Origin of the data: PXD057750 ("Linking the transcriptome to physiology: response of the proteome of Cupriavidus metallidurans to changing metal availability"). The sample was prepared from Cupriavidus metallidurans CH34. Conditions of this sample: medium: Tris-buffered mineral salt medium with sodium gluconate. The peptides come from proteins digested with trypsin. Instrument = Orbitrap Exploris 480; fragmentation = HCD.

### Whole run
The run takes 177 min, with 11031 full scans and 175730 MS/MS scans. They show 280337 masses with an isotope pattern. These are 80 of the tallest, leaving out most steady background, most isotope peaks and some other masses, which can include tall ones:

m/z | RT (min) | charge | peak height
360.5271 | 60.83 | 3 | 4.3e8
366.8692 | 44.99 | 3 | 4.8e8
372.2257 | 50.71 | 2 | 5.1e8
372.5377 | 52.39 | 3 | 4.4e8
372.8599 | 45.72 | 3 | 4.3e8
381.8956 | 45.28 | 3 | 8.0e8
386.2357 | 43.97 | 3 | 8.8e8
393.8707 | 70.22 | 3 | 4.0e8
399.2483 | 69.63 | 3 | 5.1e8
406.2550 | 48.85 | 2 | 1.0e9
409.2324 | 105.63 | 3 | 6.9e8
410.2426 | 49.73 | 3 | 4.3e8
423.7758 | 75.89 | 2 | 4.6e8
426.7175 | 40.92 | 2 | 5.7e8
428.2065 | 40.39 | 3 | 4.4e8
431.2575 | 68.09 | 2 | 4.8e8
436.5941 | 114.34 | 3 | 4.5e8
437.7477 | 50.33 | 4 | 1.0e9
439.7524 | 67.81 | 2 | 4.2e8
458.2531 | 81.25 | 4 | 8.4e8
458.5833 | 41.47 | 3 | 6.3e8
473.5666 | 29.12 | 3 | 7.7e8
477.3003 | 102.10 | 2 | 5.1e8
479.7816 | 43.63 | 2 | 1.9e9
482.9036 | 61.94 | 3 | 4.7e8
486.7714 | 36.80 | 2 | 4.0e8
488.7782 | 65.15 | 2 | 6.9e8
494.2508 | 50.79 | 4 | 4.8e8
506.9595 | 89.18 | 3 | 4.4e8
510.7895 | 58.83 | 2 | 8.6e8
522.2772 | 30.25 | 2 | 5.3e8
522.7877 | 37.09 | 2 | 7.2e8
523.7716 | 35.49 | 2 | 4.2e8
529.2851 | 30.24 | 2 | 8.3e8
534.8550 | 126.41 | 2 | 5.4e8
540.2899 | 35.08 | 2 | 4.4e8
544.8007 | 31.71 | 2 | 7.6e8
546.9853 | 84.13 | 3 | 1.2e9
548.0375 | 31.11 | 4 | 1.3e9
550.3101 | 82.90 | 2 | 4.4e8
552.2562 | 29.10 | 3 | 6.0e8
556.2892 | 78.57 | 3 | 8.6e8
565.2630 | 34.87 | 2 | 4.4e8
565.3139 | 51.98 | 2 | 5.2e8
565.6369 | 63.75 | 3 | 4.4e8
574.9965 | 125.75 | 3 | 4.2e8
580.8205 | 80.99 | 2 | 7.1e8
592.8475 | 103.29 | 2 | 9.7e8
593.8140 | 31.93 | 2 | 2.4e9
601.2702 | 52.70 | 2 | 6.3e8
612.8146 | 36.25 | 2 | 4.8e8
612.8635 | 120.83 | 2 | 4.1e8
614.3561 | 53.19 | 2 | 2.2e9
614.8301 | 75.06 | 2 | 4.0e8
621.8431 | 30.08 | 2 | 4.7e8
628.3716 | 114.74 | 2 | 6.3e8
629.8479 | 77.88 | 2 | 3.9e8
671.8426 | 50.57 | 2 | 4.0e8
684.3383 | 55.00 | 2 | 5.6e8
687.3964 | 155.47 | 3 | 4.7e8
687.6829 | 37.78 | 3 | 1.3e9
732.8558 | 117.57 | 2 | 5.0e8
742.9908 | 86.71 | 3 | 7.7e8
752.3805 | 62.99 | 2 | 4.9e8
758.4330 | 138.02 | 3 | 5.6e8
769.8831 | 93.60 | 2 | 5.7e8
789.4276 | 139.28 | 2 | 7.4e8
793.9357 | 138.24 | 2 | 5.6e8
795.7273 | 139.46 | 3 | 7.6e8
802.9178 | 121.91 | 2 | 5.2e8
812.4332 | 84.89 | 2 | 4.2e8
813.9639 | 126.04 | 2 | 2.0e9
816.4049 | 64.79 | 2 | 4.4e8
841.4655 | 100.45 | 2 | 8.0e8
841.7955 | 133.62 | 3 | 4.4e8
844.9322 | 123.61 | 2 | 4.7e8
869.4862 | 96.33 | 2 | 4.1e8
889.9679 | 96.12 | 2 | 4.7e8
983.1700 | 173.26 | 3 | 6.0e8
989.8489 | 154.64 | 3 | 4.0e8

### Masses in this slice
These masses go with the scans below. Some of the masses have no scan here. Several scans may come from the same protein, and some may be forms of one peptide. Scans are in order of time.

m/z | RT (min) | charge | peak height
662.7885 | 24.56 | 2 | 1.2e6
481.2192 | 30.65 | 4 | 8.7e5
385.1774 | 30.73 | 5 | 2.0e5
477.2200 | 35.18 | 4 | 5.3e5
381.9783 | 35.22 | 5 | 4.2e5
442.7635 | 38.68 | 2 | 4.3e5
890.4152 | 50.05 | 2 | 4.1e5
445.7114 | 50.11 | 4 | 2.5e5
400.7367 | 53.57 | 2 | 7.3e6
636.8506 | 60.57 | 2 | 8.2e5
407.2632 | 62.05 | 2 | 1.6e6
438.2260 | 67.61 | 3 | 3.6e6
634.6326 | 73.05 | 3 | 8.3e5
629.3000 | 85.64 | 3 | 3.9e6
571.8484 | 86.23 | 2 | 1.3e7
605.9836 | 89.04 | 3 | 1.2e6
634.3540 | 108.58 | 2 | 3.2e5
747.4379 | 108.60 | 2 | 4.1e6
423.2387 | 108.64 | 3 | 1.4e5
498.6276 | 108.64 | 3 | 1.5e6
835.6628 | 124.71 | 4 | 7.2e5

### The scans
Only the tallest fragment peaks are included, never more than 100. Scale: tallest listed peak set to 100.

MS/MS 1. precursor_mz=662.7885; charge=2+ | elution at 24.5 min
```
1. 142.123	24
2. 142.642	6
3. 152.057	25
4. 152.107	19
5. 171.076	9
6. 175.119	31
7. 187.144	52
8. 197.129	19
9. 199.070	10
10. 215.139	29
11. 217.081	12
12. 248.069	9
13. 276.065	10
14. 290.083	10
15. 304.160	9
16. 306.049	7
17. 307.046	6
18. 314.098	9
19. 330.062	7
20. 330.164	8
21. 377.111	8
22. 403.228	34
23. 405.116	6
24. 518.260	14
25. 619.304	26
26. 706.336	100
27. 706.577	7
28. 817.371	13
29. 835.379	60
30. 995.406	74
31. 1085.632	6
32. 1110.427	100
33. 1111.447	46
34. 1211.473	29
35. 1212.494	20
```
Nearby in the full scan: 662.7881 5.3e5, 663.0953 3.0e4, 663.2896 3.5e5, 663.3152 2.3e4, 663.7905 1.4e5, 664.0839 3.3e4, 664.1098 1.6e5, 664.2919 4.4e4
First choice: LTDC(cam)ESTDVER (firm)
From: DNA topoisomerase 4 subunit B (parE, Q1LKC8)
Peak labels:
175.119	y1
187.144	a2
197.129	b2-H2O
199.070	TD-H2O internal
215.139	b2
217.081	TD internal
248.069	DC(cam)-CO internal
276.065	DC(cam) internal
304.160	y2
330.164	b3
377.111	TDC(cam) internal
403.228	y3
518.260	y4
619.304	y5
706.336	y6
817.371	y7-H2O
835.379	y7
995.406	y8
1110.427	y9
1211.473	y10

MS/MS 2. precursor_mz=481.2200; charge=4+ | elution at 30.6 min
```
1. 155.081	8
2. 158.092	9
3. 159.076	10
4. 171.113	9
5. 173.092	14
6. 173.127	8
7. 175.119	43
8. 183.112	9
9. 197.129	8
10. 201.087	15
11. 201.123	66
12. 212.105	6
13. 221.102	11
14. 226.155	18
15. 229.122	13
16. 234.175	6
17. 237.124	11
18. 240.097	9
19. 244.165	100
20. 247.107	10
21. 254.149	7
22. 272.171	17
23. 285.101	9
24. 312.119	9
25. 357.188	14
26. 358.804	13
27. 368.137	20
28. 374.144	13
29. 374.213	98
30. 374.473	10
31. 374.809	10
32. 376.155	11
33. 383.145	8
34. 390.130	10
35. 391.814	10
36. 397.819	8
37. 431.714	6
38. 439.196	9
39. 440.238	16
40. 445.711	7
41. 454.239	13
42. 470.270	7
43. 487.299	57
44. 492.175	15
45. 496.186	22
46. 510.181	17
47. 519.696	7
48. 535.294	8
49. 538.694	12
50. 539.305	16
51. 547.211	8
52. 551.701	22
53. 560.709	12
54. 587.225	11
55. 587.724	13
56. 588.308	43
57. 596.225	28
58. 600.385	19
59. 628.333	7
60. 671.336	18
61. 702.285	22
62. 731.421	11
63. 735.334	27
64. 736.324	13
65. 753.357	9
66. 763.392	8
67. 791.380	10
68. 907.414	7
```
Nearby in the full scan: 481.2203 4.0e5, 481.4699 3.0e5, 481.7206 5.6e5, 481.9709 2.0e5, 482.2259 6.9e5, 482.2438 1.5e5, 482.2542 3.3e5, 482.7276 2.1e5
First choice: M(ox)HAC(cam)GHDGHTAMLLGAAR (good)
From: Hippurate hydrolase (Benzoylglycine amidohydrolase) (Hippuricase) (hipO, Q1LIJ5)
Peak labels:
158.092	y1-NH3
175.119	y1
221.102	b2-CH4SO
285.101	b2
357.188	y4-NH3
374.144	b10^3+
374.213	y4
397.819	b11^3+
470.270	y5-NH3
487.299	y5
510.181	b9^2+
551.701	b10-H2O^2+
560.709	b10^2+
587.225	b11-H2O^2+
587.724	b11-H2O^2+ M+1
596.225	b11^2+
600.385	y6
731.421	y7

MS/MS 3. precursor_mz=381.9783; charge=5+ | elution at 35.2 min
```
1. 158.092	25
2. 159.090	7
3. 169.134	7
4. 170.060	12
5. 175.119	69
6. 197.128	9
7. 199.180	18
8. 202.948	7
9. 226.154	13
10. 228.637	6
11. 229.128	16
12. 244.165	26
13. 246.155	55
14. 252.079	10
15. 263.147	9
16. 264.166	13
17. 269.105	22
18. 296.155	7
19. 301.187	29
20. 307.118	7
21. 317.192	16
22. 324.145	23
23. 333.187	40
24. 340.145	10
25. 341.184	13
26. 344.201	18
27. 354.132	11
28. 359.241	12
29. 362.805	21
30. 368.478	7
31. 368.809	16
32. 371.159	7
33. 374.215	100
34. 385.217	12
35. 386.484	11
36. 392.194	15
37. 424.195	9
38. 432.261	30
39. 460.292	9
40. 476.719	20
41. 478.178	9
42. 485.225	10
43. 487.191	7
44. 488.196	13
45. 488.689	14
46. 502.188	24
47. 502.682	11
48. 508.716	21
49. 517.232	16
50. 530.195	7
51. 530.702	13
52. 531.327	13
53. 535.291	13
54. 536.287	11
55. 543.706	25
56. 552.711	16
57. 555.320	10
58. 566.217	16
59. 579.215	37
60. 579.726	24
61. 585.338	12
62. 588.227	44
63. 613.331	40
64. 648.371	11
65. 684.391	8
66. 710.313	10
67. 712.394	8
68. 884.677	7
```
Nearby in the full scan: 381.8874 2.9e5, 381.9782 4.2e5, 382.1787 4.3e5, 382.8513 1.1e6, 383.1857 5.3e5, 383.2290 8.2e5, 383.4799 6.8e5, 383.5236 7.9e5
Relative to scan 2, this peptide measures about 16.00 Da lighter. Shared peaks include that scan's y1 and y4. Moved by the same mass, divided by the ion's charge: that scan's b2 to 269.105, b9^2+ to 502.188, b10^2+ to 552.711, b10^3+ to 368.809, b11^2+ to 588.227.
First choice: MHAC(cam)GHDGHTAMLLGAAR (firm)
From: Hippurate hydrolase (Benzoylglycine amidohydrolase) (Hippuricase) (hipO, Q1LIJ5)
Peak labels:
158.092	y1-NH3
175.119	y1
229.128	y2-NH3
246.155	y2
269.105	b2
317.192	y3
340.145	b3
368.809	b10^3+
374.215	y4
502.188	b9^2+
543.706	b10-H2O^2+
552.711	b10^2+
579.215	b11-H2O^2+
588.227	b11^2+

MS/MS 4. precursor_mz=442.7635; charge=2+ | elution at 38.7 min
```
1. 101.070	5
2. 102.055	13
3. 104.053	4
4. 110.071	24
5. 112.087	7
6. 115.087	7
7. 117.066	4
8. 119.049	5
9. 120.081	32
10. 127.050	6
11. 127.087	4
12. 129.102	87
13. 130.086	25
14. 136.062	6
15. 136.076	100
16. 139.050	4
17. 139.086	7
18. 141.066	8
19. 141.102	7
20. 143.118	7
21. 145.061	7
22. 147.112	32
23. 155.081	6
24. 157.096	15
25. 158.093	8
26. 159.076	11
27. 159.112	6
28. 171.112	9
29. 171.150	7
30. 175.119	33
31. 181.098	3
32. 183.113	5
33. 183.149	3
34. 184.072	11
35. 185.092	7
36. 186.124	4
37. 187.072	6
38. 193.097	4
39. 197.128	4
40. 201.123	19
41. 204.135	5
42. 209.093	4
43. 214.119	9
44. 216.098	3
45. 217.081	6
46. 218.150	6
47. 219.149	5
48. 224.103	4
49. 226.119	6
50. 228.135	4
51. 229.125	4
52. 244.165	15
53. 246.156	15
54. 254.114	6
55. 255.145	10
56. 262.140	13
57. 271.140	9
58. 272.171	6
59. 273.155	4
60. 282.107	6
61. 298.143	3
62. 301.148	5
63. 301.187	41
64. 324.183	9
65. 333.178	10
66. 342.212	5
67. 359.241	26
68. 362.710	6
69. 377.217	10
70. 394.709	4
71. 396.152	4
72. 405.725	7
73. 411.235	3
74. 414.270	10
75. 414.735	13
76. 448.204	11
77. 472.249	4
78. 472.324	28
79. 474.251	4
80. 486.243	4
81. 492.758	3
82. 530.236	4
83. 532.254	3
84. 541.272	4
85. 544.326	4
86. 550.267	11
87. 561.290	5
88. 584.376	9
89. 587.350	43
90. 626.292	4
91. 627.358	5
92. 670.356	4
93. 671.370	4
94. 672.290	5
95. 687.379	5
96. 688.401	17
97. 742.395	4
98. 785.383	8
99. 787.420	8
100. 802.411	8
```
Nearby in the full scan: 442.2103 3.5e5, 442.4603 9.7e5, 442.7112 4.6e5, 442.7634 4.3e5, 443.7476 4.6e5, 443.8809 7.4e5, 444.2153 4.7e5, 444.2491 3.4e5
First choice: GSGVAVLPGK (good)
From: DNA topoisomerase 4 subunit B (parE, Q1LKC8)
Peak labels:
117.066	a2
127.050	b2-H2O
129.102	y1-H2O
130.086	y1-NH3
145.061	b2
147.112	y1
184.072	b3-H2O
186.124	y2-H2O
204.135	y2
273.155	a4
301.148	b4
301.187	y3
414.270	y4
584.376	y6

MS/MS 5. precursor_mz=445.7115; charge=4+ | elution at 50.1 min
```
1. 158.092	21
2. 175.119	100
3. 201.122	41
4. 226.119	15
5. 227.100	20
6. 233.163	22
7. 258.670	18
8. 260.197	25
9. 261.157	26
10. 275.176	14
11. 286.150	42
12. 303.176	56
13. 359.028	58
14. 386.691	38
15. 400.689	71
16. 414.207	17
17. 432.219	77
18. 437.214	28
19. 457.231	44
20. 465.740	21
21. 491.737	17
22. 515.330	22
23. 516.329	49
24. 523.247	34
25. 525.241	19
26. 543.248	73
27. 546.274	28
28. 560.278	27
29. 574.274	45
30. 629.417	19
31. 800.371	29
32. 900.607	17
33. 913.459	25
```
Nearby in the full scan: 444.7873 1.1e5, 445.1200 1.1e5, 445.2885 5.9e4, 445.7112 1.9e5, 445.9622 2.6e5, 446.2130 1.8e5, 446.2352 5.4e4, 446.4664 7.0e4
First choice: DIHAHPELC(cam)FQEQR (firm)
From: Hippurate hydrolase (Benzoylglycine amidohydrolase) (Hippuricase) (hipO, Q1LIJ5)
Peak labels:
158.092	y1-NH3
175.119	y1
201.122	a2
286.150	y2-NH3
303.176	y2
400.689	b7^2+
414.207	y3-H2O
432.219	y3
437.214	b4
457.231	b8^2+
543.248	y4-NH3
560.278	y4
574.274	b5
800.371	b7
913.459	b8

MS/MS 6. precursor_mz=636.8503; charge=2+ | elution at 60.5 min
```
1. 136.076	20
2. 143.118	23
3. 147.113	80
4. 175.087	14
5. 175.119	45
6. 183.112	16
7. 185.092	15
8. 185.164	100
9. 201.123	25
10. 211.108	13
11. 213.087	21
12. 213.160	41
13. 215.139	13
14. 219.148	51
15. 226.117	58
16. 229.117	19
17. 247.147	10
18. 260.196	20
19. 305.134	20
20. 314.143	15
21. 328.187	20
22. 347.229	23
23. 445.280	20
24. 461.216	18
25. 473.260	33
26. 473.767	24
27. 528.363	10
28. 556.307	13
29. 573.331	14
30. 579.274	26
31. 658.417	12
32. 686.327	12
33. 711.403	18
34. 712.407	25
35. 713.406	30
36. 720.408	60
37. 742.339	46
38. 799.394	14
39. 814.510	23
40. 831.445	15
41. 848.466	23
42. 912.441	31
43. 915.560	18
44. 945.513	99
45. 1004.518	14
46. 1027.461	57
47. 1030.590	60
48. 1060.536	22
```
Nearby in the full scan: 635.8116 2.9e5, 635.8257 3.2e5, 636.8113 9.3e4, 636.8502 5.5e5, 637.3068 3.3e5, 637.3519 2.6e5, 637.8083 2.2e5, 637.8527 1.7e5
First choice: VLDPQFQGQIK (firm)
From: DNA topoisomerase 4 subunit B (parE, Q1LKC8)
Peak labels:
147.113	y1
185.092	DP-CO internal
185.164	a2
201.123	LD-CO internal
213.087	DP internal
213.160	b2
226.117	PQ internal
229.117	LD internal
260.196	y2
314.143	QGQ internal
328.187	b3
445.280	y4
461.216	QFQG internal
473.260	y8^2+
556.307	y5-NH3
573.331	y5
686.327	PQFQGQ internal
720.408	y6
831.445	y7-NH3
848.466	y7
945.513	y8
1060.536	y9

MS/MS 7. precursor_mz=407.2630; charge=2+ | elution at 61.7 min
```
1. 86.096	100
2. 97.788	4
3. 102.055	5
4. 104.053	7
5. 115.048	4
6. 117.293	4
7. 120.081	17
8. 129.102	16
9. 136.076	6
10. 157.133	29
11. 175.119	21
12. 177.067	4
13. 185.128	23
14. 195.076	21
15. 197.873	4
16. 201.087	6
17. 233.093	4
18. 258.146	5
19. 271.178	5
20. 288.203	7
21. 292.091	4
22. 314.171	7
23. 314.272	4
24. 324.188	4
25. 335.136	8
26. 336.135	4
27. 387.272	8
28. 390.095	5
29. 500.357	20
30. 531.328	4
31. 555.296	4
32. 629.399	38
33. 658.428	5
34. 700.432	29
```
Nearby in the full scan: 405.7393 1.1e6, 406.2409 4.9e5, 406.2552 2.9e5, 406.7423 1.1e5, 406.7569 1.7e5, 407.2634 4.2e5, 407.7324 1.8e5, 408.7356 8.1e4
First choice: LAELVIR (firm)
From: DNA topoisomerase 4 subunit B (parE, Q1LKC8)
Peak labels:
86.096	immonium L/I
102.055	immonium E
157.133	a2
175.119	y1
185.128	b2
201.087	AE internal
271.178	y2-NH3
288.203	y2
314.171	b3
387.272	y3
500.357	y4
629.399	y5
700.432	y6

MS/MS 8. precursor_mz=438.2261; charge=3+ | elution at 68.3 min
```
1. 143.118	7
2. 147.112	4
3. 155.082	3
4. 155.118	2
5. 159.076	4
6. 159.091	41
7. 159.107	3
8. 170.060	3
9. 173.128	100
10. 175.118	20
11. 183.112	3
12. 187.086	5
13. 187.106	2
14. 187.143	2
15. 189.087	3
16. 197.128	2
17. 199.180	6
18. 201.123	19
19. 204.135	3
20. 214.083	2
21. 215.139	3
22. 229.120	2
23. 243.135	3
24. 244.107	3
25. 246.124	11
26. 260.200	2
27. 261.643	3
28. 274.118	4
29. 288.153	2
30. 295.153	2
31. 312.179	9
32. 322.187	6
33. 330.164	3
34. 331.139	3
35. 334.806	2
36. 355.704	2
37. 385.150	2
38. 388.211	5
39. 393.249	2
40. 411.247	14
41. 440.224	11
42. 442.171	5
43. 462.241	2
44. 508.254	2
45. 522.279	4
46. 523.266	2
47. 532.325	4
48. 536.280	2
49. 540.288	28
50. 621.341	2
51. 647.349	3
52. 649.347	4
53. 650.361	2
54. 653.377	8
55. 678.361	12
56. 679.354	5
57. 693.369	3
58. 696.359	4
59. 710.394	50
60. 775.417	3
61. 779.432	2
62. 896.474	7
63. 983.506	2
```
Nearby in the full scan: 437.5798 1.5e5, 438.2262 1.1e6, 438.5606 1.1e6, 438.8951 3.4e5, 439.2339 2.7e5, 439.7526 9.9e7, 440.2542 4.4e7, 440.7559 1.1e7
First choice: SLESWGIEVHR (firm)
From: Hippurate hydrolase (Benzoylglycine amidohydrolase) (Hippuricase) (hipO, Q1LIJ5)
Peak labels:
159.091	immonium W
173.128	a2
175.118	y1
183.112	b2-H2O
201.123	b2
215.139	LE-CO internal
229.120	EV internal
243.135	LE internal
244.107	WG internal
246.124	SW-CO internal
261.643	y4-H2O^2+
274.118	SW internal
295.153	y2-NH3
312.179	y2
330.164	b3
331.139	SWG internal
355.704	y6^2+
411.247	y3
440.224	y7-NH3^2+
522.279	y4-H2O
523.266	y4-NH3
540.288	y4
653.377	y5
693.369	y6-NH3
710.394	y6
896.474	y7
983.506	y8

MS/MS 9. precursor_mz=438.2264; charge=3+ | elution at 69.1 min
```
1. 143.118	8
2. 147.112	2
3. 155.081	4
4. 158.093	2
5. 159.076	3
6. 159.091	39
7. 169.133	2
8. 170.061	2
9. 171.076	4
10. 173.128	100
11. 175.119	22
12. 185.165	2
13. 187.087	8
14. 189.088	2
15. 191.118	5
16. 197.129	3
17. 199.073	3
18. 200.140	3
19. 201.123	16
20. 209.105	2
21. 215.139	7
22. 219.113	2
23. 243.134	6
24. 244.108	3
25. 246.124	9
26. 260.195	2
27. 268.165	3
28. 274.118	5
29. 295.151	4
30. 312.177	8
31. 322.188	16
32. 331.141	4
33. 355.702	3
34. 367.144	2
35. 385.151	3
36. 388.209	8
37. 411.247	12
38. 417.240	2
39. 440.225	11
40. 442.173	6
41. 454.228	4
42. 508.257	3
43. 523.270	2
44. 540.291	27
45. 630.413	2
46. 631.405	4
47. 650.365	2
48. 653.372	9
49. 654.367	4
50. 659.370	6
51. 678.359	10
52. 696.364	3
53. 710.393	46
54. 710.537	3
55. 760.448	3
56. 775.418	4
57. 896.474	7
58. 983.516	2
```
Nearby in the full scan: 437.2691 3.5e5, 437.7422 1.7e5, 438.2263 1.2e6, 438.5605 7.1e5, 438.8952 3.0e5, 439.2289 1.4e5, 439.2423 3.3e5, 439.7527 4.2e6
Same precursor as scan 8. Recurring here: scan 8's y1, y2, y3, y4, y5, y6, y6^2+ and y7.
First choice: SLESWGIEVHR (firm)
From: Hippurate hydrolase (Benzoylglycine amidohydrolase) (Hippuricase) (hipO, Q1LIJ5)
Peak labels:
158.093	y1-NH3
159.091	immonium W
173.128	a2
175.119	y1
201.123	b2
215.139	LE-CO internal
243.134	LE internal
244.108	WG internal
246.124	SW-CO internal
274.118	SW internal
295.151	y2-NH3
312.177	y2
331.141	SWG internal
355.702	y6^2+
411.247	y3
440.225	y7-NH3^2+
540.291	y4
653.372	y5
710.393	y6
896.474	y7

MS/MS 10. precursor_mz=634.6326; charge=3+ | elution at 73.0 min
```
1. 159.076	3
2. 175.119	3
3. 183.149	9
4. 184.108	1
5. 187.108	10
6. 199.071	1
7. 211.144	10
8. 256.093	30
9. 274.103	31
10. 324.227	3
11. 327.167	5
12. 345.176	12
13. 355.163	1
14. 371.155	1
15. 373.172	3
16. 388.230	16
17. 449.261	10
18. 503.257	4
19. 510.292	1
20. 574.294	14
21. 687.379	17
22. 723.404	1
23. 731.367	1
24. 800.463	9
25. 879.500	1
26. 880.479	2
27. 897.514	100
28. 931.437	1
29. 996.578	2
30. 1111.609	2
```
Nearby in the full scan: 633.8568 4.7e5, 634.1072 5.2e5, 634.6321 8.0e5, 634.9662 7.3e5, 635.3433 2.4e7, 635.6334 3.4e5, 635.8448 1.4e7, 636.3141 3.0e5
First choice: ADM(ox)DALPLQEANTFGHR (tentative)
From: Hippurate hydrolase (Benzoylglycine amidohydrolase) (Hippuricase) (hipO, Q1LIJ5), if the peptide is right
Peak labels:
159.076	a2
175.119	y1
731.367	y6
931.437	y8
Probable second peptide in the scan: GTDVPLIADGGVR (2+, m/z 635.34): b3 274.103, b4 373.172, y4 388.230, y5 503.257, y6 574.294, y7 687.379, y8 800.463, y9 897.514, y10 996.578, y11 1111.609

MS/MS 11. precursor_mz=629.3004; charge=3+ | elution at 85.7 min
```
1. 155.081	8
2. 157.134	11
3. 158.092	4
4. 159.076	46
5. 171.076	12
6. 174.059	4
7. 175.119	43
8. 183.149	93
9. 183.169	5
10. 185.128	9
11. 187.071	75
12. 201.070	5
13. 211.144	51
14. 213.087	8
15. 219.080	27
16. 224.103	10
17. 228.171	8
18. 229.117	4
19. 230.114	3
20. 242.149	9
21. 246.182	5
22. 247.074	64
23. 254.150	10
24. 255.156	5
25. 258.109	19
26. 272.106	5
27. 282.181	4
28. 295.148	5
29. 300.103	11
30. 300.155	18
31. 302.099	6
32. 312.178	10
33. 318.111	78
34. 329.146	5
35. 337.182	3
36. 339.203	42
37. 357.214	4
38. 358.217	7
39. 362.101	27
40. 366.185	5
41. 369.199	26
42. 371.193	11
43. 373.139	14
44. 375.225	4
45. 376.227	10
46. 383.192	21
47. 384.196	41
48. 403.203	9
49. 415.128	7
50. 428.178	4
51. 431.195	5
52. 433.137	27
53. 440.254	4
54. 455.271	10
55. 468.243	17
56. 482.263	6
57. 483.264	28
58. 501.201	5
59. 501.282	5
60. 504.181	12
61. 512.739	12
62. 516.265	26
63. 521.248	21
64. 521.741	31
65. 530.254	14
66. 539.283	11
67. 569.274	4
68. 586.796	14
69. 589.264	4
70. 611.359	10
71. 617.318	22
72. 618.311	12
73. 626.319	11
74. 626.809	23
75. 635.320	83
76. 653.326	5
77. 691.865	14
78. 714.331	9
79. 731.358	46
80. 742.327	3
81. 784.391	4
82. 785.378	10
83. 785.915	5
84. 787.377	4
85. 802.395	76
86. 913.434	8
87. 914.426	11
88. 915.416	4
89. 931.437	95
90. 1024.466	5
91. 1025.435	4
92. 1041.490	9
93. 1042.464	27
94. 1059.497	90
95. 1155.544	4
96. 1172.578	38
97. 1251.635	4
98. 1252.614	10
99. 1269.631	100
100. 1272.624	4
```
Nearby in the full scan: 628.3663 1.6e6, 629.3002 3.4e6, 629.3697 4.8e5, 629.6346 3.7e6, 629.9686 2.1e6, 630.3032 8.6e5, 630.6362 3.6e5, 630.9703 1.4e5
First choice: ADMDALPLQEANTFGHR (firm)
From: Hippurate hydrolase (Benzoylglycine amidohydrolase) (Hippuricase) (hipO, Q1LIJ5)
Peak labels:
157.134	AL-CO internal
158.092	y1-NH3
159.076	a2
175.119	y1
183.149	LP-CO internal
185.128	AL internal
187.071	b2
211.144	LP internal
219.080	DM-CO internal
230.114	QE-CO internal
242.149	LQ internal
247.074	DM internal
258.109	QE internal
282.181	ALP internal
295.148	y2-NH3
300.103	b3-H2O
300.155	y5-H2O^2+
312.178	y2
318.111	b3
329.146	QEA internal
339.203	PLQ internal
362.101	DMD internal
366.185	y6^2+
369.199	y3
371.193	LQE internal
415.128	b4-H2O
431.195	MDAL internal
433.137	b4
468.243	PLQE internal
504.181	b5
516.265	y4
521.248	y9-H2O^2+
521.741	y9-NH3^2+
530.254	y9^2+
539.283	PLQEA internal
586.796	y10^2+
617.318	y5
626.319	y11-H2O^2+
626.809	y11-NH3^2+
635.320	y11^2+
653.326	PLQEAN internal
691.865	y12^2+
714.331	y6-NH3
731.358	y6
784.391	y7-H2O
785.378	y7-NH3
802.395	y7
913.434	y8-H2O
931.437	y8
1041.490	y9-H2O
1042.464	y9-NH3
1059.497	y9
1155.544	b11
1172.578	y10
1251.635	y11-H2O
1252.614	y11-NH3
1269.631	y11

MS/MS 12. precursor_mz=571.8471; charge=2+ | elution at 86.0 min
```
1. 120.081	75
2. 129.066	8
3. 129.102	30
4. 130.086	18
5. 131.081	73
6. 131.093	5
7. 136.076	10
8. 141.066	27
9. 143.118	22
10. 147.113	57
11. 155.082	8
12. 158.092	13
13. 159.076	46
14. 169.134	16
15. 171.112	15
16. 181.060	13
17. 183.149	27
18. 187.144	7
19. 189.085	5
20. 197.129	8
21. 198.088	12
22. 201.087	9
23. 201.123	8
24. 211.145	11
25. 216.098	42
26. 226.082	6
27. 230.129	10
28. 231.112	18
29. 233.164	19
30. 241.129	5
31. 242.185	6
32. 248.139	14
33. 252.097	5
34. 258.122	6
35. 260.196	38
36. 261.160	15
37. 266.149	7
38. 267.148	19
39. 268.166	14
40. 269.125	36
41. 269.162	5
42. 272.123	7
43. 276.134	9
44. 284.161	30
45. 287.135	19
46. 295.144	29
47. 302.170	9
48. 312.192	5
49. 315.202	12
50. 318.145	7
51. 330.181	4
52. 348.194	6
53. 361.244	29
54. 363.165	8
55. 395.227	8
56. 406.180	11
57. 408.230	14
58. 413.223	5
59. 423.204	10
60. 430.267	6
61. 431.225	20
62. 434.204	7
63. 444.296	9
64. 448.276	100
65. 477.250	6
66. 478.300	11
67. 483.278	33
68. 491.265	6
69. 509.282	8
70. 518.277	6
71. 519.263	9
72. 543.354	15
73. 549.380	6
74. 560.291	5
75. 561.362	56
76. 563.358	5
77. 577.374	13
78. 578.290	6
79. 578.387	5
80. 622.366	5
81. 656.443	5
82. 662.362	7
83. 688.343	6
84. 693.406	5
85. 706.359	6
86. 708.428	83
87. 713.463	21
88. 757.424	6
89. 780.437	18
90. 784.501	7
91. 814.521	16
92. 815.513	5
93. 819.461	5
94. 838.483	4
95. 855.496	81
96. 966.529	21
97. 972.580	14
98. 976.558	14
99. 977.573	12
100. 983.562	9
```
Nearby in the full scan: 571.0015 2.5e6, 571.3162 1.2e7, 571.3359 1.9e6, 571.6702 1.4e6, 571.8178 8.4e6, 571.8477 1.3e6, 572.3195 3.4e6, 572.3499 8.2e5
First choice: GLGTTGLVGVIR (good)
From: Hippurate hydrolase (Benzoylglycine amidohydrolase) (Hippuricase) (hipO, Q1LIJ5)
Peak labels:
143.118	a2
158.092	y1-NH3
171.112	b2
444.296	y4
543.354	y5
656.443	y6
713.463	y7
814.521	y8
855.496	b10
972.580	y10
Probable second peptide in the scan: ASQFFISTLK (2+, m/z 571.32): y1 147.113, b2 159.076, y2 260.196, b3 287.135, y3 361.244, b4 434.204, y4 448.276, y5 561.362, y6 708.428

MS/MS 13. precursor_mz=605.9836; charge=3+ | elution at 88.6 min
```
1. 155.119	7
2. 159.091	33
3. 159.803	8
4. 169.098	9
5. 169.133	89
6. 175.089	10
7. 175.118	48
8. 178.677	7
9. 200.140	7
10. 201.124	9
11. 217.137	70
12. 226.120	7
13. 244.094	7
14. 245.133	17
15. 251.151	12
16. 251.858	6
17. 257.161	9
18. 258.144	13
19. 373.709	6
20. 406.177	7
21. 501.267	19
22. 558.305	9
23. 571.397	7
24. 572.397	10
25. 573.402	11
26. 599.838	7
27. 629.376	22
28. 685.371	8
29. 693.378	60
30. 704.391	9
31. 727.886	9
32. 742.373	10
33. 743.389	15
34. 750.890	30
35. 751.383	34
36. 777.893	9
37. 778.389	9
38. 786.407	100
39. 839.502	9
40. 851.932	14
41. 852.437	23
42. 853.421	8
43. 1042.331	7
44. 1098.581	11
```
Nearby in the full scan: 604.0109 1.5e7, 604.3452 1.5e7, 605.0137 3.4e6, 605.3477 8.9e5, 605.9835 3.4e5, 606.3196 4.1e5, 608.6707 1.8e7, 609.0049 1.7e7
First choice: LMAN(deam)GNVC(cam)VARPPLFR (good)
From: DNA topoisomerase 4 subunit B (parE, Q1LKC8)
Peak labels:
175.118	y1
217.137	a2
244.094	AN(deam)G internal
245.133	b2
558.305	y9^2+
629.376	y5
693.378	y12^2+
742.373	y13-NH3^2+
750.890	y13^2+
777.893	y14-NH3^2+
778.389	y14-NH3^2+ M+1
786.407	y14^2+
851.932	y15^2+
852.437	y15^2+ M+1
1098.581	y9-NH3

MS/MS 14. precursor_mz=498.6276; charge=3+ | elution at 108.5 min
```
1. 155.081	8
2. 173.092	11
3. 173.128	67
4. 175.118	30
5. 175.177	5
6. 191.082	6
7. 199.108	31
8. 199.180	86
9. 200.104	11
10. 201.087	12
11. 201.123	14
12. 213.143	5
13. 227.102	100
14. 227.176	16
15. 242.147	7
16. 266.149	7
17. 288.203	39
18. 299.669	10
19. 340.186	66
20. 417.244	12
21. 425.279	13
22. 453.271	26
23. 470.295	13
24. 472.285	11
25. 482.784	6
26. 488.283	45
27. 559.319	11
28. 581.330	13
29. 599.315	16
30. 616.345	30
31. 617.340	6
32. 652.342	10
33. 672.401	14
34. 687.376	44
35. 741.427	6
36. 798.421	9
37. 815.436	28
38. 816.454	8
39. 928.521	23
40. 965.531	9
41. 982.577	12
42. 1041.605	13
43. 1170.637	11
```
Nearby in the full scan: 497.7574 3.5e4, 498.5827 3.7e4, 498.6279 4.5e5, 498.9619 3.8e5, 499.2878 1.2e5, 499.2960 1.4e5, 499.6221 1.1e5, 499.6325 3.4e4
First choice: LIPEILQAQAEIR (firm)
From: Hippurate hydrolase (Benzoylglycine amidohydrolase) (Hippuricase) (hipO, Q1LIJ5)
Peak labels:
173.092	AE-CO internal
175.118	y1
199.108	PE-CO internal
199.180	a2
200.104	QA internal
201.087	AE internal
227.102	PE internal
227.176	b2
288.203	y2
299.669	y5-H2O^2+
340.186	IPE internal
417.244	y3
453.271	b4
488.283	y4
581.330	PEILQ internal
599.315	y5-NH3
616.345	y5
687.376	y6
815.436	y7
928.521	y8
1041.605	y9
1170.637	y10

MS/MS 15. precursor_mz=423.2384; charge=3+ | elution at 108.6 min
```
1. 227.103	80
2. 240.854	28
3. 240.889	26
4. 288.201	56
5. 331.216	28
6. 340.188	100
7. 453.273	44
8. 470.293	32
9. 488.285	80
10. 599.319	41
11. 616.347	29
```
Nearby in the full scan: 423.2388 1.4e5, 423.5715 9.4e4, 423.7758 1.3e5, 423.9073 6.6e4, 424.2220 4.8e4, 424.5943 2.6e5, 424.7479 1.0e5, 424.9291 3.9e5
Relative to scan 14, the neutral mass is about 226.17 Da lighter. The two peak together, so the shorter may have broken off the longer in the ion source. The peaks in common include scan 14's y2, y4 and y5. Moved by the same mass: that scan's b4 to 227.103 (b2 here).
First choice: PEILQAQAEIR (firm)
From: Hippurate hydrolase (Benzoylglycine amidohydrolase) (Hippuricase) (hipO, Q1LIJ5)
Peak labels:
227.103	b2
288.201	y2
340.188	b3
453.273	b4
488.285	y4
599.319	y5-NH3
616.347	y5

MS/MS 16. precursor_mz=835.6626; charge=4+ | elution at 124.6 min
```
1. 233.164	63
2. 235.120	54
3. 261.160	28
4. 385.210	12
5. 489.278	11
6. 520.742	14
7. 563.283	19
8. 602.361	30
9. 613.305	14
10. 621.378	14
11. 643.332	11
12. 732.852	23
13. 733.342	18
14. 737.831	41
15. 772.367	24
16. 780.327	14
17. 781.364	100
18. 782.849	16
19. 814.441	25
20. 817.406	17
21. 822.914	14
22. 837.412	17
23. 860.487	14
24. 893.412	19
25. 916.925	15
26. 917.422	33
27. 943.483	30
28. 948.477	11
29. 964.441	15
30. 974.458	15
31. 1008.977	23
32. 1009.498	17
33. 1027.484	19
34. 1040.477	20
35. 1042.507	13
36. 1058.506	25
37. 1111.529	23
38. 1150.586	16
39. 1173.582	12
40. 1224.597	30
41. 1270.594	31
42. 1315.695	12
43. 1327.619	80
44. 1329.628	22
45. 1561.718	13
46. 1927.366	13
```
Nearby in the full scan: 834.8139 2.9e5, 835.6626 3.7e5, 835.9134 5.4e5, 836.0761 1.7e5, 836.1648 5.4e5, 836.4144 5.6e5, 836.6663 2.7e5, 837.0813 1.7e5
First choice: LFANNEVHDIAVAIGVDPHGPDDEPDLSNLR (good)
From: DNA topoisomerase 4 subunit B (parE, Q1LKC8)
Peak labels:
233.164	a2
235.120	PH internal
261.160	b2
385.210	IGVD internal
489.278	y4
520.742	b9^2+
602.361	y5
772.367	y14-H2O^2+
781.364	y14^2+
814.441	y7
916.925	y17^2+
943.483	y8
1008.977	y19^2+
1040.477	b9
1058.506	y9
1150.586	y22^2+
1224.597	b11
1270.594	y11
1327.619	y12
1561.718	y14

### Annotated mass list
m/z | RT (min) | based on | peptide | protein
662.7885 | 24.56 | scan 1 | LTDC(cam)ESTDVER | parE
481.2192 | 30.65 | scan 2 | M(ox)HAC(cam)GHDGHTAMLLGAAR | hipO
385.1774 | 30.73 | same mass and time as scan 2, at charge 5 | M(ox)HAC(cam)GHDGHTAMLLGAAR | hipO
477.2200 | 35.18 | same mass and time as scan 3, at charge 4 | MHAC(cam)GHDGHTAMLLGAAR | hipO
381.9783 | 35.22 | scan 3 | MHAC(cam)GHDGHTAMLLGAAR | hipO
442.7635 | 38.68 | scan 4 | GSGVAVLPGK | parE
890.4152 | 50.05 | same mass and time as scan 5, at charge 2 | DIHAHPELC(cam)FQEQR | hipO
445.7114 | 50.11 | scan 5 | DIHAHPELC(cam)FQEQR | hipO
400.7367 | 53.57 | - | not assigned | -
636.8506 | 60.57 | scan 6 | VLDPQFQGQIK | parE
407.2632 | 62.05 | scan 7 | LAELVIR | parE
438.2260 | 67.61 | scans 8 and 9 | SLESWGIEVHR | hipO
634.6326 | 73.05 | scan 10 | ADM(ox)DALPLQEANTFGHR (uncertain) | hipO, if the peptide is right
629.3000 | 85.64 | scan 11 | ADMDALPLQEANTFGHR | hipO
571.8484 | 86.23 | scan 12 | GLGTTGLVGVIR | hipO
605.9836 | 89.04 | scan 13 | LMAN(deam)GNVC(cam)VARPPLFR | parE
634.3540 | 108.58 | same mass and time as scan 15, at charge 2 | PEILQAQAEIR | hipO
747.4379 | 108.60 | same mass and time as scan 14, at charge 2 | LIPEILQAQAEIR | hipO
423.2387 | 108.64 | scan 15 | PEILQAQAEIR | hipO
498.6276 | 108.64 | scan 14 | LIPEILQAQAEIR | hipO
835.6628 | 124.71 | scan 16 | LFANNEVHDIAVAIGVDPHGPDDEPDLSNLR | parE

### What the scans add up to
- Scans 1, 4, 6, 7, 13 and 16: 6 peptides of DNA topoisomerase 4 subunit B (parE, Q1LKC8). These scans cover residues 371-381, 415-421, 438-458, 502-532 and 564-579 of its 690 residues.
- Scans 2, 3, 5, 8, 9, 11, 12, 14 and 15: 7 peptides of Hippurate hydrolase (Benzoylglycine amidohydrolase) (Hippuricase) (hipO, Q1LIJ5). These scans cover residues 3-15, 20-33, 41-63, 75-91 and 98-115 of its 397 residues. Scan 10 may belong here too.